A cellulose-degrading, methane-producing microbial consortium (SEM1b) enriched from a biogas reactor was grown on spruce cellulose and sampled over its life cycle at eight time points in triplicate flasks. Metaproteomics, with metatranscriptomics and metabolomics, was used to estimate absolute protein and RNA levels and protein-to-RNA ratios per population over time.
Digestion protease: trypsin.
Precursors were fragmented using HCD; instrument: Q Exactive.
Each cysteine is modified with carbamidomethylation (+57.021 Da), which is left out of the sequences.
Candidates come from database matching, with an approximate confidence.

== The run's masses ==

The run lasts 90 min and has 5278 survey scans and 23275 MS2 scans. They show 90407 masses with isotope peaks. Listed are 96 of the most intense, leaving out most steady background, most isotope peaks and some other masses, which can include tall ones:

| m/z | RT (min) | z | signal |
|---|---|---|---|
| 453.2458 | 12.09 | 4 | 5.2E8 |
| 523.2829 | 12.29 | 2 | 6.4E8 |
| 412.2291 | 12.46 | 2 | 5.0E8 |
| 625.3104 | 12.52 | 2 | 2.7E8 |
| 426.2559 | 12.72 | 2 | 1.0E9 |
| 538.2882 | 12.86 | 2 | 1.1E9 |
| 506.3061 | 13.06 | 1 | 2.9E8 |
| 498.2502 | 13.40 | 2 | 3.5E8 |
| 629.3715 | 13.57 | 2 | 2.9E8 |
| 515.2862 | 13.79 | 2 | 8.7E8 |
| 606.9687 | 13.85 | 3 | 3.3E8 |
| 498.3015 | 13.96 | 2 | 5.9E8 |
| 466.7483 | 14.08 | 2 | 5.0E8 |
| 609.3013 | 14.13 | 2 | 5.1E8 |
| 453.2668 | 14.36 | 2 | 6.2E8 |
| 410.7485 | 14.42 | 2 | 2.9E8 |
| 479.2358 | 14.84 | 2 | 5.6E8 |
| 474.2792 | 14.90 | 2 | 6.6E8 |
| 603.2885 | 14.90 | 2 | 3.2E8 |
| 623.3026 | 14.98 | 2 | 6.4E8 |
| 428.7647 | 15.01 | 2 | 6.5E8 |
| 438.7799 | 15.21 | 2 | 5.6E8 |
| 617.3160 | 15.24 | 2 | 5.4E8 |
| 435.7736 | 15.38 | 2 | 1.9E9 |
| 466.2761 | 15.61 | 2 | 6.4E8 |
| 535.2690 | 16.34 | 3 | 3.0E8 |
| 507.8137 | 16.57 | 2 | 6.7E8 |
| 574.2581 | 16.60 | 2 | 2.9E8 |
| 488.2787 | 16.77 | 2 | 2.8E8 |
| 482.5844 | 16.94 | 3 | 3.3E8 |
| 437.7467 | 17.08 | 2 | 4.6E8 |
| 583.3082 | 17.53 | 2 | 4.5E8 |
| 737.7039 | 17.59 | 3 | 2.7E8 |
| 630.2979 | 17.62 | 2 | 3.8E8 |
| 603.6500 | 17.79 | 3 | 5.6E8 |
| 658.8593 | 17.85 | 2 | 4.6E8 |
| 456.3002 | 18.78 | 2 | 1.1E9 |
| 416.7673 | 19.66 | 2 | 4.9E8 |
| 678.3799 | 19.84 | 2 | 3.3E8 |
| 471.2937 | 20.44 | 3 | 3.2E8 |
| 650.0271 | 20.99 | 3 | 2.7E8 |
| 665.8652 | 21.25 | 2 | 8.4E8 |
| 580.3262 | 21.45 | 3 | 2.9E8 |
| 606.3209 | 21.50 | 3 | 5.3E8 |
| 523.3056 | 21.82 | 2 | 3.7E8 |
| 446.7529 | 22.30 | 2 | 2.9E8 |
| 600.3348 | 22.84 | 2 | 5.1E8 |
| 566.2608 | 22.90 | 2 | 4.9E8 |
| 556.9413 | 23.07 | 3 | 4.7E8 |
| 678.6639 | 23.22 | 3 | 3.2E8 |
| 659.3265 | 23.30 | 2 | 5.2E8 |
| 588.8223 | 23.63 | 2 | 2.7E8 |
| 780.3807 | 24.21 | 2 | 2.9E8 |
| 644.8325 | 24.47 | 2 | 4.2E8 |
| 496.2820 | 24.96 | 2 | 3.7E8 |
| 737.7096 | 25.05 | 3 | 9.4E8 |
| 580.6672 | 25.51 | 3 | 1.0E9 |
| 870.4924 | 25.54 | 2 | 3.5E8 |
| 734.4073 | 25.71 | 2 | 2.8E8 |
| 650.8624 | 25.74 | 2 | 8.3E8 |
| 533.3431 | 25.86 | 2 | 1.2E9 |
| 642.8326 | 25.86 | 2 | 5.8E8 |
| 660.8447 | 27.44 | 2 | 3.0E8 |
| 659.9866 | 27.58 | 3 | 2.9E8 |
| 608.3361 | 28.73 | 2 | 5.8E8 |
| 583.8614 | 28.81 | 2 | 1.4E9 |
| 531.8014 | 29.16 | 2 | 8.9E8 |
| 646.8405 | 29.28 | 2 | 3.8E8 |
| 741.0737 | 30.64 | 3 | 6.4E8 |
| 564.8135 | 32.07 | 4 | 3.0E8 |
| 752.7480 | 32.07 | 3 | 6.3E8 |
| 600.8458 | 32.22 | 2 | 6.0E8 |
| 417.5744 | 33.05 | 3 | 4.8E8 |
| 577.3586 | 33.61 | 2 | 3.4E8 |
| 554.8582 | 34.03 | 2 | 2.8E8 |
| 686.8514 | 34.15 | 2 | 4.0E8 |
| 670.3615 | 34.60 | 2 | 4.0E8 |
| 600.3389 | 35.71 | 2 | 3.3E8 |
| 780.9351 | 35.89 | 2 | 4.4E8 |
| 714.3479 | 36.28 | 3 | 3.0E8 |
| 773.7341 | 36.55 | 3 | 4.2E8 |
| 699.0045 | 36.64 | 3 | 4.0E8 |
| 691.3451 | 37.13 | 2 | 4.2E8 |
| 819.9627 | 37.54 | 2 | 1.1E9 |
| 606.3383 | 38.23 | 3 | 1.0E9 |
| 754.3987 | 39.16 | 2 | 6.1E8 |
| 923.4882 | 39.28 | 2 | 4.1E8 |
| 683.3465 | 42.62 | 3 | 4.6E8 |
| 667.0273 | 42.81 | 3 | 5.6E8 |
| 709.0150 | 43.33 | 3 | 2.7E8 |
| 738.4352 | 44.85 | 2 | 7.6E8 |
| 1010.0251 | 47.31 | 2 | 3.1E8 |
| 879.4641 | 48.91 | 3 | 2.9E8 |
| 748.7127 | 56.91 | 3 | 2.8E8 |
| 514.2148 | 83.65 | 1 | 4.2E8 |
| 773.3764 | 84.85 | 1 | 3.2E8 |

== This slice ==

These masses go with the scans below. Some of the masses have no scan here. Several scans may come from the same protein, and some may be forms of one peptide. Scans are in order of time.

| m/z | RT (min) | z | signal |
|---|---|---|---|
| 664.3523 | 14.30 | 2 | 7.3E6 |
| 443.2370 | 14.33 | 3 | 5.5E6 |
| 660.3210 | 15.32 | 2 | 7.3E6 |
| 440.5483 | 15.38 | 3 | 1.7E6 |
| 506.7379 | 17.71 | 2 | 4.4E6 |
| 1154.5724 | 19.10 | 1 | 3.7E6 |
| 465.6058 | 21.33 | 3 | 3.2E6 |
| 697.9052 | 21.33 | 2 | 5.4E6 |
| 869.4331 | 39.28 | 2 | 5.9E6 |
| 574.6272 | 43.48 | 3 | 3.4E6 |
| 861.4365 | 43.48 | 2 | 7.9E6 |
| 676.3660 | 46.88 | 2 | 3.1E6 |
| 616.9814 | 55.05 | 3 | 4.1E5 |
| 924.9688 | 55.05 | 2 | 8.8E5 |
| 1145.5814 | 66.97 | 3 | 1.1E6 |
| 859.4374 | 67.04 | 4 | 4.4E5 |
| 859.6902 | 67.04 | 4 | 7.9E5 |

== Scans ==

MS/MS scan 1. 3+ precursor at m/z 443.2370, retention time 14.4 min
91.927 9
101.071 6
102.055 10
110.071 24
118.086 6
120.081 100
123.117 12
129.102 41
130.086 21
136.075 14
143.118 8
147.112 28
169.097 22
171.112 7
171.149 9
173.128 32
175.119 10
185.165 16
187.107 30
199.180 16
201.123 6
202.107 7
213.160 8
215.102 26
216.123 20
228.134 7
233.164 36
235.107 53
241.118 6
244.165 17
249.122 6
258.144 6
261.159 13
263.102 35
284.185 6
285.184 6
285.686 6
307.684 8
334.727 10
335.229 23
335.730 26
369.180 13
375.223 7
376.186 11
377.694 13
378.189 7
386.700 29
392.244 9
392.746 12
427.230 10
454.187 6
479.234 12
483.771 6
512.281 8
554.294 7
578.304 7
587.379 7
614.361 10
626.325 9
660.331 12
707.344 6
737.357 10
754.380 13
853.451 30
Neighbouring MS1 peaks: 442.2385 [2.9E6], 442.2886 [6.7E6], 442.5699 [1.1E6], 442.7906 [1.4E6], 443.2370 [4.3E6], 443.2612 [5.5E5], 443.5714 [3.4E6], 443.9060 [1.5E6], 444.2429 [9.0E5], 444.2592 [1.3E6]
Proposed peptide: VDFIVQNHVEK
Estimated probability: 0.99
Alternatives: -
Protein: a variant or close relative of Coenzyme F420H(2) oxidase (fpaA, O27404, Methanothermobacter thermautotrophicus)
Ions assigned:
101.071 → imm(Q)
102.055 → imm(E)
110.071 → imm(H)
120.081 → imm(F)
129.102 → y1-H2O+
130.086 → y1-NH3+
147.112 → y1+
187.107 → a2+
215.102 → b2+
258.144 → y2-H2O+
369.180 → y6-NH3++
375.223 → y3+
376.186 → int(DFI)
377.694 → y6++
427.230 → y7++
479.234 → int(VQNH)
483.771 → y8++
512.281 → y4+
626.325 → y5+
737.357 → y6-NH3+
754.380 → y6+
853.451 → y7+

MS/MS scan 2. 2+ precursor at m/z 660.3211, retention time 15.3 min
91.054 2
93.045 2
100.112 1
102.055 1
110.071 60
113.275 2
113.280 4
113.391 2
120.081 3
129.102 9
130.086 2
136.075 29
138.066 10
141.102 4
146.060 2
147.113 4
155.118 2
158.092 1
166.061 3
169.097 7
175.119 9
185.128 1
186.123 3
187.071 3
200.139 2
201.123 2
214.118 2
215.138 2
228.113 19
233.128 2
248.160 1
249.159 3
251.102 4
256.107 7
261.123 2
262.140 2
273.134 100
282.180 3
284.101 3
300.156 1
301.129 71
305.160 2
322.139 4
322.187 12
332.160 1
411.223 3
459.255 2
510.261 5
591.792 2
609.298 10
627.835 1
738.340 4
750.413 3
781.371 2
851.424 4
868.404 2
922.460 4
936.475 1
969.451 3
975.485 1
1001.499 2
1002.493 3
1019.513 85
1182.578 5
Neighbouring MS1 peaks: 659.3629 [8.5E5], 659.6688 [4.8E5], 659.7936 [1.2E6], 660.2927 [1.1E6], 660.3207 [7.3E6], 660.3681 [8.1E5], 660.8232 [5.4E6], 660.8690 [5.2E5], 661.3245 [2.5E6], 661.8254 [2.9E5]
Proposed peptide: HYPALEGTEFR
Estimated probability: 0.99
Alternatives: -
Protein: Coenzyme F420H(2) oxidase (fpaA, O27404, Methanothermobacter thermautotrophicus)
Ions assigned:
102.055 → imm(E)
110.071 → imm(H)
120.081 → imm(F)
136.075 → imm(Y)
141.102 → int(PA-CO)
158.092 → y1-NH3+
169.097 → int(PA)
175.119 → y1+
185.128 → int(AL)
187.071 → int(EG)
233.128 → int(YP-CO)
261.123 → int(YP)
273.134 → a2+
282.180 → int(PAL)
300.156 → int(LEG)
301.129 → b2+
305.160 → y2-NH3+
322.187 → y2+
332.160 → int(YPA)
411.223 → int(PALE)
510.261 → y9++
591.792 → y10++
609.298 → y5+
738.340 → y6+
851.424 → y7+
922.460 → y8+
1001.499 → y9-H2O+
1002.493 → y9-NH3+
1019.513 → y9+
1182.578 → y10+

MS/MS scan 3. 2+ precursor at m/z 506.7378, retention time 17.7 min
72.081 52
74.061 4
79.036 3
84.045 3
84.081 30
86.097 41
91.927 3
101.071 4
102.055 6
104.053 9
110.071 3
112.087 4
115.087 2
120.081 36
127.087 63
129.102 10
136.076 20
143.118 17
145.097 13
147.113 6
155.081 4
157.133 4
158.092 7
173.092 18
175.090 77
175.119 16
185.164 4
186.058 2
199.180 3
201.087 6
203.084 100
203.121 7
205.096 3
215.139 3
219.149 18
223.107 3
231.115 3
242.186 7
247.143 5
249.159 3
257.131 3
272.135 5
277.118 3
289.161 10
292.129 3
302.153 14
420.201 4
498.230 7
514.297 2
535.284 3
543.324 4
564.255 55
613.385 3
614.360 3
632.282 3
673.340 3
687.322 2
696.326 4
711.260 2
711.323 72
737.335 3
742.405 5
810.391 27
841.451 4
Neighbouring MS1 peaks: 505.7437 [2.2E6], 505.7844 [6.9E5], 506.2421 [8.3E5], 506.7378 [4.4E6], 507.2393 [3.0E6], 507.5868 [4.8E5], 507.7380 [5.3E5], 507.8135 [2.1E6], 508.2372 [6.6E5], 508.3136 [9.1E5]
Proposed peptide: AMVFGSMGGR
Estimated probability: 0.99
Alternatives: -
Protein: Coenzyme F420H(2) oxidase (fpaA, O27404, Methanothermobacter thermautotrophicus)
Ions assigned:
72.081 → imm(V)
104.053 → imm(M)
112.087 → imm(R-NH3)
120.081 → imm(F)
158.092 → y1-NH3+
175.090 → a2+
175.119 → y1+
203.084 → b2+
203.121 → int(MV-CO)
205.096 → int(FG)
219.149 → int(VF-CO)
231.115 → int(MV)
247.143 → int(VF)
272.135 → y3-NH3+
289.161 → y3+
292.129 → int(FGS)
302.153 → b3+
420.201 → y4+
498.230 → prec-NH3++
564.255 → y6+
711.323 → y7+
810.391 → y8+

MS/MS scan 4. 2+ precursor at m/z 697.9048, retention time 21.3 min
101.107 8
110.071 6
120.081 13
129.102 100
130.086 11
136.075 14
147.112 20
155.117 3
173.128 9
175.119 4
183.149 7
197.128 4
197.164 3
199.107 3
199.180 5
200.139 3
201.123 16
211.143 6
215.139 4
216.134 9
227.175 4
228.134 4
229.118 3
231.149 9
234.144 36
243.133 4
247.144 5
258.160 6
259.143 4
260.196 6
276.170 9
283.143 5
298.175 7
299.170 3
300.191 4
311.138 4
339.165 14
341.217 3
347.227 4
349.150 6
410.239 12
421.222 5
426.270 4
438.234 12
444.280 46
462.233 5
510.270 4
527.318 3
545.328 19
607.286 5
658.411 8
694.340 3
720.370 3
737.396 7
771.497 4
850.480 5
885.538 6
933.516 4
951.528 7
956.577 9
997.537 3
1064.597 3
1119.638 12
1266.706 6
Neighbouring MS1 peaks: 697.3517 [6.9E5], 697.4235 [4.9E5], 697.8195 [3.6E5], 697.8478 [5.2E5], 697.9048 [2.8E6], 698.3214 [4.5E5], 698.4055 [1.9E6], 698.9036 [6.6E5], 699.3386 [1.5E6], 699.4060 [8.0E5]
Proposed peptide: KFYANLITPLSK
Estimated probability: 0.99
Alternatives: -
Protein: Coenzyme F420H(2) oxidase (fpaA, O27404, Methanothermobacter thermautotrophicus)
Ions assigned:
101.107 → a1+
120.081 → imm(F)
129.102 → y1-H2O+
130.086 → y1-NH3+
136.075 → imm(Y)
147.112 → y1+
173.128 → int(LS-CO)
183.149 → int(PL-CO)
197.128 → int(IT-H2O)
199.107 → int(TP)
199.180 → int(LI-CO)
200.139 → int(NL-CO)
201.123 → int(LS)
211.143 → int(PL)
215.139 → int(IT)
216.134 → y2-H2O+
227.175 → int(LI)
228.134 → int(NL)
234.144 → y2+
258.160 → b2-H2O+
259.143 → b2-NH3+
276.170 → b2+
283.143 → int(FY-CO)
298.175 → int(PLS)
299.170 → int(ANL)
311.138 → int(FY)
341.217 → int(NLI)
347.227 → y3+
349.150 → int(YAN)
421.222 → b3-H2O+
426.270 → y4-H2O+
444.280 → y4+
462.233 → int(YANL)
510.270 → b4+
527.318 → y5-H2O+
545.328 → y5+
607.286 → b5-NH3+
658.411 → y6+
720.370 → b6-NH3+
737.396 → b6+
771.497 → y7+
850.480 → b7+
885.538 → y8+
933.516 → b8-H2O+
951.528 → b8+
956.577 → y9+
1119.638 → y10+
1266.706 → y11+

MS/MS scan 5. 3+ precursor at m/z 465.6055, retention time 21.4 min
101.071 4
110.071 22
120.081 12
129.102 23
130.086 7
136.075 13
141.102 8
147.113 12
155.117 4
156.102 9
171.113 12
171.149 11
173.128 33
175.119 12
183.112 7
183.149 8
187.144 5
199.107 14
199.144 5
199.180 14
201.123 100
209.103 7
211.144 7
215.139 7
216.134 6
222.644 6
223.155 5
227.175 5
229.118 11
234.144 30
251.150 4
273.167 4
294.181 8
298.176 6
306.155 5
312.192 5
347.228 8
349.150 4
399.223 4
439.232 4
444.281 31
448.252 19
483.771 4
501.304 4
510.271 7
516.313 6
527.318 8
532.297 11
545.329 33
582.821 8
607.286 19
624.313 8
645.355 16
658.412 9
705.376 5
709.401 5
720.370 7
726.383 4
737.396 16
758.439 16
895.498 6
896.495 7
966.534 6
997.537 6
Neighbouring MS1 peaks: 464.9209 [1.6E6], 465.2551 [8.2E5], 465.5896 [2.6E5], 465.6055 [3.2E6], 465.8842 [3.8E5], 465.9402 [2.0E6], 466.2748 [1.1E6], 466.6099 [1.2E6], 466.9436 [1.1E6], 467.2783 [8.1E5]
The same neutral mass as scan 4, at another charge and at about the same time. Shared peaks include scan 4's b4+, b6+, y1+, y2+, y3+, y4+, y5+ and y6+.
Proposed peptide: KFYANLITPLSK
Estimated probability: 0.99
Alternatives: -
Protein: Coenzyme F420H(2) oxidase (fpaA, O27404, Methanothermobacter thermautotrophicus)
Ions assigned:
120.081 → imm(F)
129.102 → y1-H2O+
130.086 → y1-NH3+
136.075 → imm(Y)
147.113 → y1+
216.134 → y2-H2O+
222.644 → y4++
234.144 → y2+
273.167 → y5++
294.181 → int(ITP-H2O)
298.176 → int(PLS)
312.192 → int(ITP)
347.228 → y3+
349.150 → int(YAN)
399.223 → int(TPLS)
439.232 → b3+
444.281 → y4+
510.271 → b4+
527.318 → y5-H2O+
545.329 → y5+
607.286 → b5-NH3+
624.313 → b5+
658.412 → y6+
709.401 → a6+
720.370 → b6-NH3+
737.396 → b6+
Apparently also in the isolation window: DITPAHIEEIVR (3+), giving y1+ 175.119, b2+ 229.118, y4+ 516.313, y5+ 645.355, y6+ 758.439, y7+ 895.498, y8+ 966.534

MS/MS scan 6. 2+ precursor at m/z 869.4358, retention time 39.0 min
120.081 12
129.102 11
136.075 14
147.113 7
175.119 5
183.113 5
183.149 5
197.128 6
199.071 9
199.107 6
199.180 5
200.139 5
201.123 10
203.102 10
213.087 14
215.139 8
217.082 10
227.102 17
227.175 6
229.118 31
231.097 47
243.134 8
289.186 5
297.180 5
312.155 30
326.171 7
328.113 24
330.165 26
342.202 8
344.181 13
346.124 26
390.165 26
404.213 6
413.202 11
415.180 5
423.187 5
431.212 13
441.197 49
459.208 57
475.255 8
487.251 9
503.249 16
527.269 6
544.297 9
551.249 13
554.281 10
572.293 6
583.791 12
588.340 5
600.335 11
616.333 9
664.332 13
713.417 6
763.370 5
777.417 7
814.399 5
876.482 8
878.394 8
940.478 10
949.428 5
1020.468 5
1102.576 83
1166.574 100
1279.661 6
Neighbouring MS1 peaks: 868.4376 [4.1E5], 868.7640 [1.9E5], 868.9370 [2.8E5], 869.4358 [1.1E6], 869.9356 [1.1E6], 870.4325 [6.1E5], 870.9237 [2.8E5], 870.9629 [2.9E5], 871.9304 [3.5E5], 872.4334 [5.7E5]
Proposed peptide: LDTEIPEYILM[Oxidation]DAAK
Estimated probability: 0.99
Alternatives: -
Protein: Coenzyme F420H(2) oxidase (fpaA, O27404, Methanothermobacter thermautotrophicus)
Ions assigned:
129.102 → y1-H2O+
136.075 → imm(Y)
147.113 → y1+
199.071 → int(DT-H2O)
199.107 → int(PE-CO)
199.180 → int(IL-CO)
200.139 → y2-H2O+
201.123 → a2+
203.102 → int(TE-CO)
213.087 → int(TE-H2O)
215.139 → int(EI-CO)
217.082 → int(DT)
227.102 → int(PE)
227.175 → int(IL)
229.118 → b2+
231.097 → int(TE)
243.134 → int(EI)
289.186 → y3+
312.155 → b3-H2O+
326.171 → int(TEI-H2O)
328.113 → int(DTE-H2O)
330.165 → b3+
344.181 → int(TEI)
346.124 → int(DTE)
390.165 → int(PEY)
404.213 → y4+
431.212 → a4+
441.197 → b4-H2O+
459.208 → b4+
487.251 → y5-CH4SO+
503.249 → int(IPEY)
544.297 → a5+
551.249 → y5+
554.281 → b5-H2O+
572.293 → b5+
583.791 → y10++
600.335 → y6-CH4SO+
616.333 → int(PEYIL)
664.332 → y6+
713.417 → y7-CH4SO+
763.370 → int(PEYILM[Oxidation])
777.417 → y7+
876.482 → y8-CH4SO+
940.478 → y8+
1102.576 → y10-CH4SO+
1166.574 → y10+
1279.661 → y11+

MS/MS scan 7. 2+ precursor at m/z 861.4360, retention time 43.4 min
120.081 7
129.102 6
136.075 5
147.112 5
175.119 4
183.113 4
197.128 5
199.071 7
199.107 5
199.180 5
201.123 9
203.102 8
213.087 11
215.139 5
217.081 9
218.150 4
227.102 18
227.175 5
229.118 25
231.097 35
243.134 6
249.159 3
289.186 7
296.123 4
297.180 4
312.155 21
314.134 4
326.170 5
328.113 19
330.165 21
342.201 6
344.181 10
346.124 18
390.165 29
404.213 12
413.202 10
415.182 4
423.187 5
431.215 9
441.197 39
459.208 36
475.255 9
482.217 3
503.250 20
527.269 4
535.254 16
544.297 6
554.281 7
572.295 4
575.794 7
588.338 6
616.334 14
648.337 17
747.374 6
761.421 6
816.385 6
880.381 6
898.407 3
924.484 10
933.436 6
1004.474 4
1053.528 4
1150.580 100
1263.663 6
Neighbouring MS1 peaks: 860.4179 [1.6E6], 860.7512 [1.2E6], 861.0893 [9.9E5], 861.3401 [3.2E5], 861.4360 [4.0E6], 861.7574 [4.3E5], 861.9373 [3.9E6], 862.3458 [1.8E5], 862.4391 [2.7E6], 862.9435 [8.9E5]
Compared with scan 6, the neutral mass is about 16.00 Da lighter. Recurring here: scan 6's b2+, b3+, b4+, b5+, y1+, y3+ and y4+. Moved by the same mass: scan 6's y5+ to 535.254, y6+ to 648.337, y7+ to 761.421, y8+ to 924.484, y10+ to 1150.580.
Proposed peptide: LDTEIPEYILMDAAK
Estimated probability: 0.99
Alternatives: -
Protein: Coenzyme F420H(2) oxidase (fpaA, O27404, Methanothermobacter thermautotrophicus)
Ions assigned:
129.102 → y1-H2O+
136.075 → imm(Y)
147.112 → y1+
199.071 → int(DT-H2O)
199.107 → int(PE-CO)
199.180 → int(IL-CO)
201.123 → a2+
203.102 → int(TE-CO)
213.087 → int(TE-H2O)
215.139 → int(EI-CO)
217.081 → int(DT)
218.150 → y2+
227.102 → int(PE)
227.175 → int(IL)
229.118 → b2+
231.097 → int(TE)
243.134 → int(EI)
289.186 → y3+
312.155 → b3-H2O+
326.170 → int(TEI-H2O)
328.113 → int(DTE-H2O)
330.165 → b3+
344.181 → int(TEI)
346.124 → int(DTE)
390.165 → int(PEY)
404.213 → y4+
431.215 → a4+
441.197 → b4-H2O+
459.208 → b4+
503.250 → int(IPEY)
527.269 → y9++
535.254 → y5+
544.297 → a5+
554.281 → b5-H2O+
572.295 → b5+
575.794 → y10++
616.334 → int(PEYIL)
648.337 → y6+
747.374 → y13++
761.421 → y7+
924.484 → y8+
1053.528 → y9+
1150.580 → y10+
1263.663 → y11+

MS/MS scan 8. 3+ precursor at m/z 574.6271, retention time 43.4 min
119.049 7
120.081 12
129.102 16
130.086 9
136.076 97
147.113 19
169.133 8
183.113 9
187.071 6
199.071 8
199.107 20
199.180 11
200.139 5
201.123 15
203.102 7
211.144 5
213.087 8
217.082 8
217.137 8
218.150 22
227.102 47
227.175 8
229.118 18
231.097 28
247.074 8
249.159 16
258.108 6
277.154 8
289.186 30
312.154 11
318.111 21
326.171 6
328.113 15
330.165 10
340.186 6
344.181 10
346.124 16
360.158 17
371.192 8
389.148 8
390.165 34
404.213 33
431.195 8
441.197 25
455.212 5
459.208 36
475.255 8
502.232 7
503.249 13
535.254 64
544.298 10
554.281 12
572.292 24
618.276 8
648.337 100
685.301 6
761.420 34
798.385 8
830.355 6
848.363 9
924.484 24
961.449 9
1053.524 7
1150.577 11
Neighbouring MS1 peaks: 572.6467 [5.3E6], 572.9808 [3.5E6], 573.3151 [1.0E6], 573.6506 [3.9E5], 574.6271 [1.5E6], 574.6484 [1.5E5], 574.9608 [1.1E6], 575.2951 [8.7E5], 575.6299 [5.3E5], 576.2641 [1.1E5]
The same neutral mass as scan 7, in a different charge state and at about the same time. Recurring here: that scan's y3+, y4+, y5+, y6+, y7+, y8+, y9+ and y10+.
Proposed peptide: LDTEIPEYILMDAAK
Estimated probability: 0.99
Alternatives: -
Protein: Coenzyme F420H(2) oxidase (fpaA, O27404, Methanothermobacter thermautotrophicus)
Ions assigned:
129.102 → y1-H2O+
130.086 → y1-NH3+
136.076 → imm(Y)
147.113 → y1+
187.071 → int(DA)
199.071 → int(DT-H2O)
199.107 → int(PE-CO)
199.180 → int(IL-CO)
200.139 → y2-H2O+
201.123 → a2+
203.102 → int(TE-CO)
211.144 → int(IP)
213.087 → int(TE-H2O)
217.082 → int(DT)
218.150 → y2+
227.102 → int(PE)
227.175 → int(IL)
229.118 → b2+
231.097 → int(TE)
247.074 → int(MD)
249.159 → int(YI-CO)
258.108 → int(DAA)
277.154 → int(YI)
289.186 → y3+
312.154 → b3-H2O+
318.111 → int(MDA)
326.171 → int(TEI-H2O)
328.113 → int(DTE-H2O)
330.165 → b3+
340.186 → int(EIP)
344.181 → int(TEI)
346.124 → int(DTE)
360.158 → int(LMD)
389.148 → int(MDAA)
390.165 → int(PEY)
404.213 → y4+
431.195 → int(LMDA)
441.197 → b4-H2O+
459.208 → b4+
503.249 → int(IPEY)
535.254 → y5+
544.298 → a5+
554.281 → b5-H2O+
572.292 → b5+
648.337 → y6+
761.420 → y7+
798.385 → b7+
924.484 → y8+
961.449 → b8+
1053.524 → y9+
1150.577 → y10+

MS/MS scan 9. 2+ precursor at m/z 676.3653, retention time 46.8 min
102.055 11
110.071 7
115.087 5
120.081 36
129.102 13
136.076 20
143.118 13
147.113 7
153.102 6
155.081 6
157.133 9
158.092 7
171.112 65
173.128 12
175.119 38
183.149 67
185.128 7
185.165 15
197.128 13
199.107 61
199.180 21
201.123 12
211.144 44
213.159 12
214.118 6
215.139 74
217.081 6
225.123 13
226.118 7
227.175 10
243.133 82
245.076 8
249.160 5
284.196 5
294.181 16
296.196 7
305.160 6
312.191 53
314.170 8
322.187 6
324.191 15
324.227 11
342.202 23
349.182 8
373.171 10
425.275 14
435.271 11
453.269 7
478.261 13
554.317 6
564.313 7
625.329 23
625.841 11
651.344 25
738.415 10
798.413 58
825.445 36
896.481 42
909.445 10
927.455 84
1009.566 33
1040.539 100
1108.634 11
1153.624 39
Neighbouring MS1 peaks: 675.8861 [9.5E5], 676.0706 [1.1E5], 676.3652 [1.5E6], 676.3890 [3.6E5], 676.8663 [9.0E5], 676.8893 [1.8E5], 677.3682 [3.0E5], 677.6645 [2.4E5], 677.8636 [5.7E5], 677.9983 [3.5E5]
Proposed peptide: TPILEFSELFR
Estimated probability: 0.99
Alternatives: -
Protein: Histidine--tRNA ligase (hisS, B5Y8L3, Coprothermobacter proteolyticus)
Ions assigned:
102.055 → imm(E)
120.081 → imm(F)
158.092 → y1-NH3+
171.112 → a2+
175.119 → y1+
183.149 → int(PI-CO)
199.107 → b2+
199.180 → int(IL-CO)
211.144 → int(PI)
215.139 → int(LE-CO)
217.081 → int(SE)
225.123 → int(LE-H2O)
227.175 → int(IL)
243.133 → int(LE)
284.196 → a3+
294.181 → b3-H2O+
305.160 → y2-NH3+
312.191 → b3+
322.187 → y2+
324.227 → int(PIL)
425.275 → b4+
435.271 → y3+
453.269 → int(PILE)
554.317 → b5+
564.313 → y4+
625.841 → y10++
651.344 → y5+
798.413 → y6+
909.445 → y7-H2O+
927.455 → y7+
1040.539 → y8+
1153.624 → y9+

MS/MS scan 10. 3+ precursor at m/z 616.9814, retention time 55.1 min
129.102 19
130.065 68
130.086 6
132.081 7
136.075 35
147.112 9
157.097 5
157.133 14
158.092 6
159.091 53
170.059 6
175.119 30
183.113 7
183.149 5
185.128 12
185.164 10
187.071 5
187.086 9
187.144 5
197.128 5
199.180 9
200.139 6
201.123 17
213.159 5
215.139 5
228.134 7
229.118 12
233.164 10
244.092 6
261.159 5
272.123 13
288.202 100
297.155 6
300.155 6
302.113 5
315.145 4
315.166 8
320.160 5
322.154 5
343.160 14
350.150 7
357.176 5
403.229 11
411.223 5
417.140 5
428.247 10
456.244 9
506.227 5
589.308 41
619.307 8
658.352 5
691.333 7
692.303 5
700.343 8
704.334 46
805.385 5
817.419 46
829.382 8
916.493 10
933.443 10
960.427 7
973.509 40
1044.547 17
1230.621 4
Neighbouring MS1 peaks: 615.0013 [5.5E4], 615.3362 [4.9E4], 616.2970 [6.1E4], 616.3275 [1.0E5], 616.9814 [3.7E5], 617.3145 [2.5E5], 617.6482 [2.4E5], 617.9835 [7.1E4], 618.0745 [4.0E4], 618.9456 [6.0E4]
Proposed peptide: IADGVYWAGVLDWDIR
Estimated probability: 0.99
Alternatives: -
Protein: a variant or close relative of Coenzyme F420H(2) oxidase (fpaA, O27404, Methanothermobacter thermautotrophicus)
Ions assigned:
129.102 → int(GV-CO)
136.075 → imm(Y)
157.097 → int(GV)
157.133 → a2+
158.092 → y1-NH3+
159.091 → imm(W)
175.119 → y1+
185.128 → b2+
185.164 → int(VL-CO)
187.071 → int(AD)
201.123 → int(LD-CO)
213.159 → int(VL)
228.134 → int(AGV)
229.118 → int(LD)
244.092 → int(ADG)
272.123 → int(DGV)
288.202 → y2+
300.155 → b3+
302.113 → int(DW)
315.145 → int(WAG)
320.160 → int(GVY)
322.154 → int(YW-CO)
343.160 → int(ADGV)
350.150 → int(YW)
357.176 → b4+
403.229 → y3+
417.140 → int(DWD)
428.247 → a5+
456.244 → b5+
589.308 → y4+
619.307 → b6+
704.334 → y5+
805.385 → b7+
817.419 → y6+
916.493 → y7+
933.443 → b9+
973.509 → y8+
1044.547 → y9+
1230.621 → y10+

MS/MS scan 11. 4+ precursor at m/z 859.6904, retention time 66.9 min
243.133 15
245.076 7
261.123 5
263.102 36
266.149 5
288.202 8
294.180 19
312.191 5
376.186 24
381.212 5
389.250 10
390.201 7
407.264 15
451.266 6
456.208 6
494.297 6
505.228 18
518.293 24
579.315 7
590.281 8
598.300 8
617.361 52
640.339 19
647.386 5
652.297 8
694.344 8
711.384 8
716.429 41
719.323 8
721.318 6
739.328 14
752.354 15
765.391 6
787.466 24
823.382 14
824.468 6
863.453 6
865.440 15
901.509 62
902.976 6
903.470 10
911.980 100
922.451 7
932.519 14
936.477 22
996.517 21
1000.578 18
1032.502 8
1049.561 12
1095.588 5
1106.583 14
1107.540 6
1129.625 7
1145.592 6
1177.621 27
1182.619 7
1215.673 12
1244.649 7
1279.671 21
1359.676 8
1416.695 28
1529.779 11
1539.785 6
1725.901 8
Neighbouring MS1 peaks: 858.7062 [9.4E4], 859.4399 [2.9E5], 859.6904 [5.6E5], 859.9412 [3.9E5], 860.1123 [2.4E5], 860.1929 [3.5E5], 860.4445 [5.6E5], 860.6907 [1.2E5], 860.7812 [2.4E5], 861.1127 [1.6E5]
Proposed peptide: DILDSHAIALGAPTIYDEPYPSVGDLLM[Oxidation]YLR as its M+1 isotope
Estimated probability: 0.99
Alternatives: -
Protein: a variant or close relative of Coenzyme F420H(2) oxidase (fpaA, O27404, Methanothermobacter thermautotrophicus)
Ions assigned:
288.202 → y2+
294.180 → int(PTI-H2O)
312.191 → int(PTI)
451.266 → y3+
456.208 → int(PSVGD)
590.281 → int(PTIYD)
598.300 → y4+
640.339 → y11++
647.386 → y5-CH4SO+
711.384 → y5+
719.323 → int(PTIYDE)
752.354 → b7+
824.468 → y6+
865.440 → b8+
932.519 → y8-CH4SO+
936.477 → b9+
996.517 → y8+
1049.561 → b10+
1095.588 → y9+
1106.583 → b11+
1177.621 → b12+
1182.619 → y10+
1215.673 → y11-CH4SO+
1279.671 → y11+
1539.785 → y13+

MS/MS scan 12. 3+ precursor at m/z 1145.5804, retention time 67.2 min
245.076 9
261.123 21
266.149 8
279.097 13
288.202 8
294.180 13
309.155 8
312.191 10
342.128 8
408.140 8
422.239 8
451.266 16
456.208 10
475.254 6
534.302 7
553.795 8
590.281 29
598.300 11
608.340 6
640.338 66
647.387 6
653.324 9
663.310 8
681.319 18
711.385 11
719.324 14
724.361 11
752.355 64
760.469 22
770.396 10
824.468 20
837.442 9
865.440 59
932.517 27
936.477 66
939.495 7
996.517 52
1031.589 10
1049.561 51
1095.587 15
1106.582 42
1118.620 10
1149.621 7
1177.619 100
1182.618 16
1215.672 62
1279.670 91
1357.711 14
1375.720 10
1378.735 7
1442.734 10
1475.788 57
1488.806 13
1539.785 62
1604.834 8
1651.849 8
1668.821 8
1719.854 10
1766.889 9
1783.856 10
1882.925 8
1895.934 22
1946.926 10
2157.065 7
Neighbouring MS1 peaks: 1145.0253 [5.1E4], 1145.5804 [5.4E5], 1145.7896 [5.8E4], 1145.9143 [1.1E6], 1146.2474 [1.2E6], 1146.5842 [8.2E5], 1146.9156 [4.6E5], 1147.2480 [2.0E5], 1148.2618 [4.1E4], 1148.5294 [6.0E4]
Proposed peptide: DILDSHAIALGAPTIYDEPYPSVGDLLM[Oxidation]YLR
Estimated probability: 0.99
Alternatives: -
Protein: a variant or close relative of Coenzyme F420H(2) oxidase (fpaA, O27404, Methanothermobacter thermautotrophicus)
Ions assigned:
245.076 → int(DE)
261.123 → int(PY)
279.097 → int(YD)
288.202 → y2+
294.180 → int(PTI-H2O)
312.191 → int(PTI)
342.128 → int(DEP)
408.140 → int(YDE)
451.266 → y3+
456.208 → int(PSVGD)
475.254 → int(PTIY)
534.302 → y4-CH4SO+
553.795 → b11++
590.281 → int(PTIYD)
598.300 → y4+
608.340 → y11-CH4SO++
640.338 → y11++
647.387 → y5-CH4SO+
653.324 → a6+
663.310 → b6-H2O+
681.319 → b6+
711.385 → y5+
719.324 → int(PTIYDE)
724.361 → a7+
752.355 → b7+
760.469 → y6-CH4SO+
770.396 → y13++
824.468 → y6+
837.442 → a8+
865.440 → b8+
932.517 → y8-CH4SO+
936.477 → b9+
939.495 → y7+
996.517 → y8+
1031.589 → y9-CH4SO+
1049.561 → b10+
1095.587 → y9+
1106.582 → b11+
1118.620 → y10-CH4SO+
1149.621 → a12+
1177.619 → b12+
1182.618 → y10+
1215.672 → y11-CH4SO+
1279.670 → y11+
1357.711 → b14-H2O+
1375.720 → b14+
1378.735 → y12-CH4SO+
1442.734 → y12+
1475.788 → y13-CH4SO+
1488.806 → b15+
1539.785 → y13+
1604.834 → y14-CH4SO+
1668.821 → y14+
1719.854 → y15-CH4SO+
1766.889 → b17+
1783.856 → y15+
1882.925 → y16-CH4SO+
1895.934 → b18+
1946.926 → y16+

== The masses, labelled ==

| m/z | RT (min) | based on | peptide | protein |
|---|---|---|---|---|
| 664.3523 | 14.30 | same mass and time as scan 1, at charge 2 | VDFIVQNHVEK | a variant or close relative of fpaA |
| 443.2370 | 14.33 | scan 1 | VDFIVQNHVEK | a variant or close relative of fpaA |
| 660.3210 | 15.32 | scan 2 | HYPALEGTEFR | fpaA |
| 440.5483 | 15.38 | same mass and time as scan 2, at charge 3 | HYPALEGTEFR | fpaA |
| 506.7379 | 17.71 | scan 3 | AMVFGSMGGR | fpaA |
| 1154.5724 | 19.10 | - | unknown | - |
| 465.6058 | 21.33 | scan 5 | KFYANLITPLSK | fpaA |
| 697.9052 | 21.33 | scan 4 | KFYANLITPLSK | fpaA |
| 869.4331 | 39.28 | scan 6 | LDTEIPEYILM[Oxidation]DAAK | fpaA |
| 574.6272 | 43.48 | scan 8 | LDTEIPEYILMDAAK | fpaA |
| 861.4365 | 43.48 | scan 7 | LDTEIPEYILMDAAK | fpaA |
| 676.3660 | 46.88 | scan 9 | TPILEFSELFR | hisS |
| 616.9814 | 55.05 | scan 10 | IADGVYWAGVLDWDIR | a variant or close relative of fpaA |
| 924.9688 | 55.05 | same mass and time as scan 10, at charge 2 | IADGVYWAGVLDWDIR | a variant or close relative of fpaA |
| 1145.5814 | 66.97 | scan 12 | DILDSHAIALGAPTIYDEPYPSVGDLLM[Oxidation]YLR | a variant or close relative of fpaA |
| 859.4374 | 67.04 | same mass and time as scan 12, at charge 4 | DILDSHAIALGAPTIYDEPYPSVGDLLM[Oxidation]YLR | a variant or close relative of fpaA |
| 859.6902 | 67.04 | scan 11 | DILDSHAIALGAPTIYDEPYPSVGDLLM[Oxidation]YLR as its M+1 isotope | a variant or close relative of fpaA |

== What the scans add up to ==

- Scans 1, 2, 3, 4, 5, 6, 7, 8, 10, 11 and 12: 7 peptides of Coenzyme F420H(2) oxidase (fpaA, O27404, Methanothermobacter thermautotrophicus) or of its close relatives.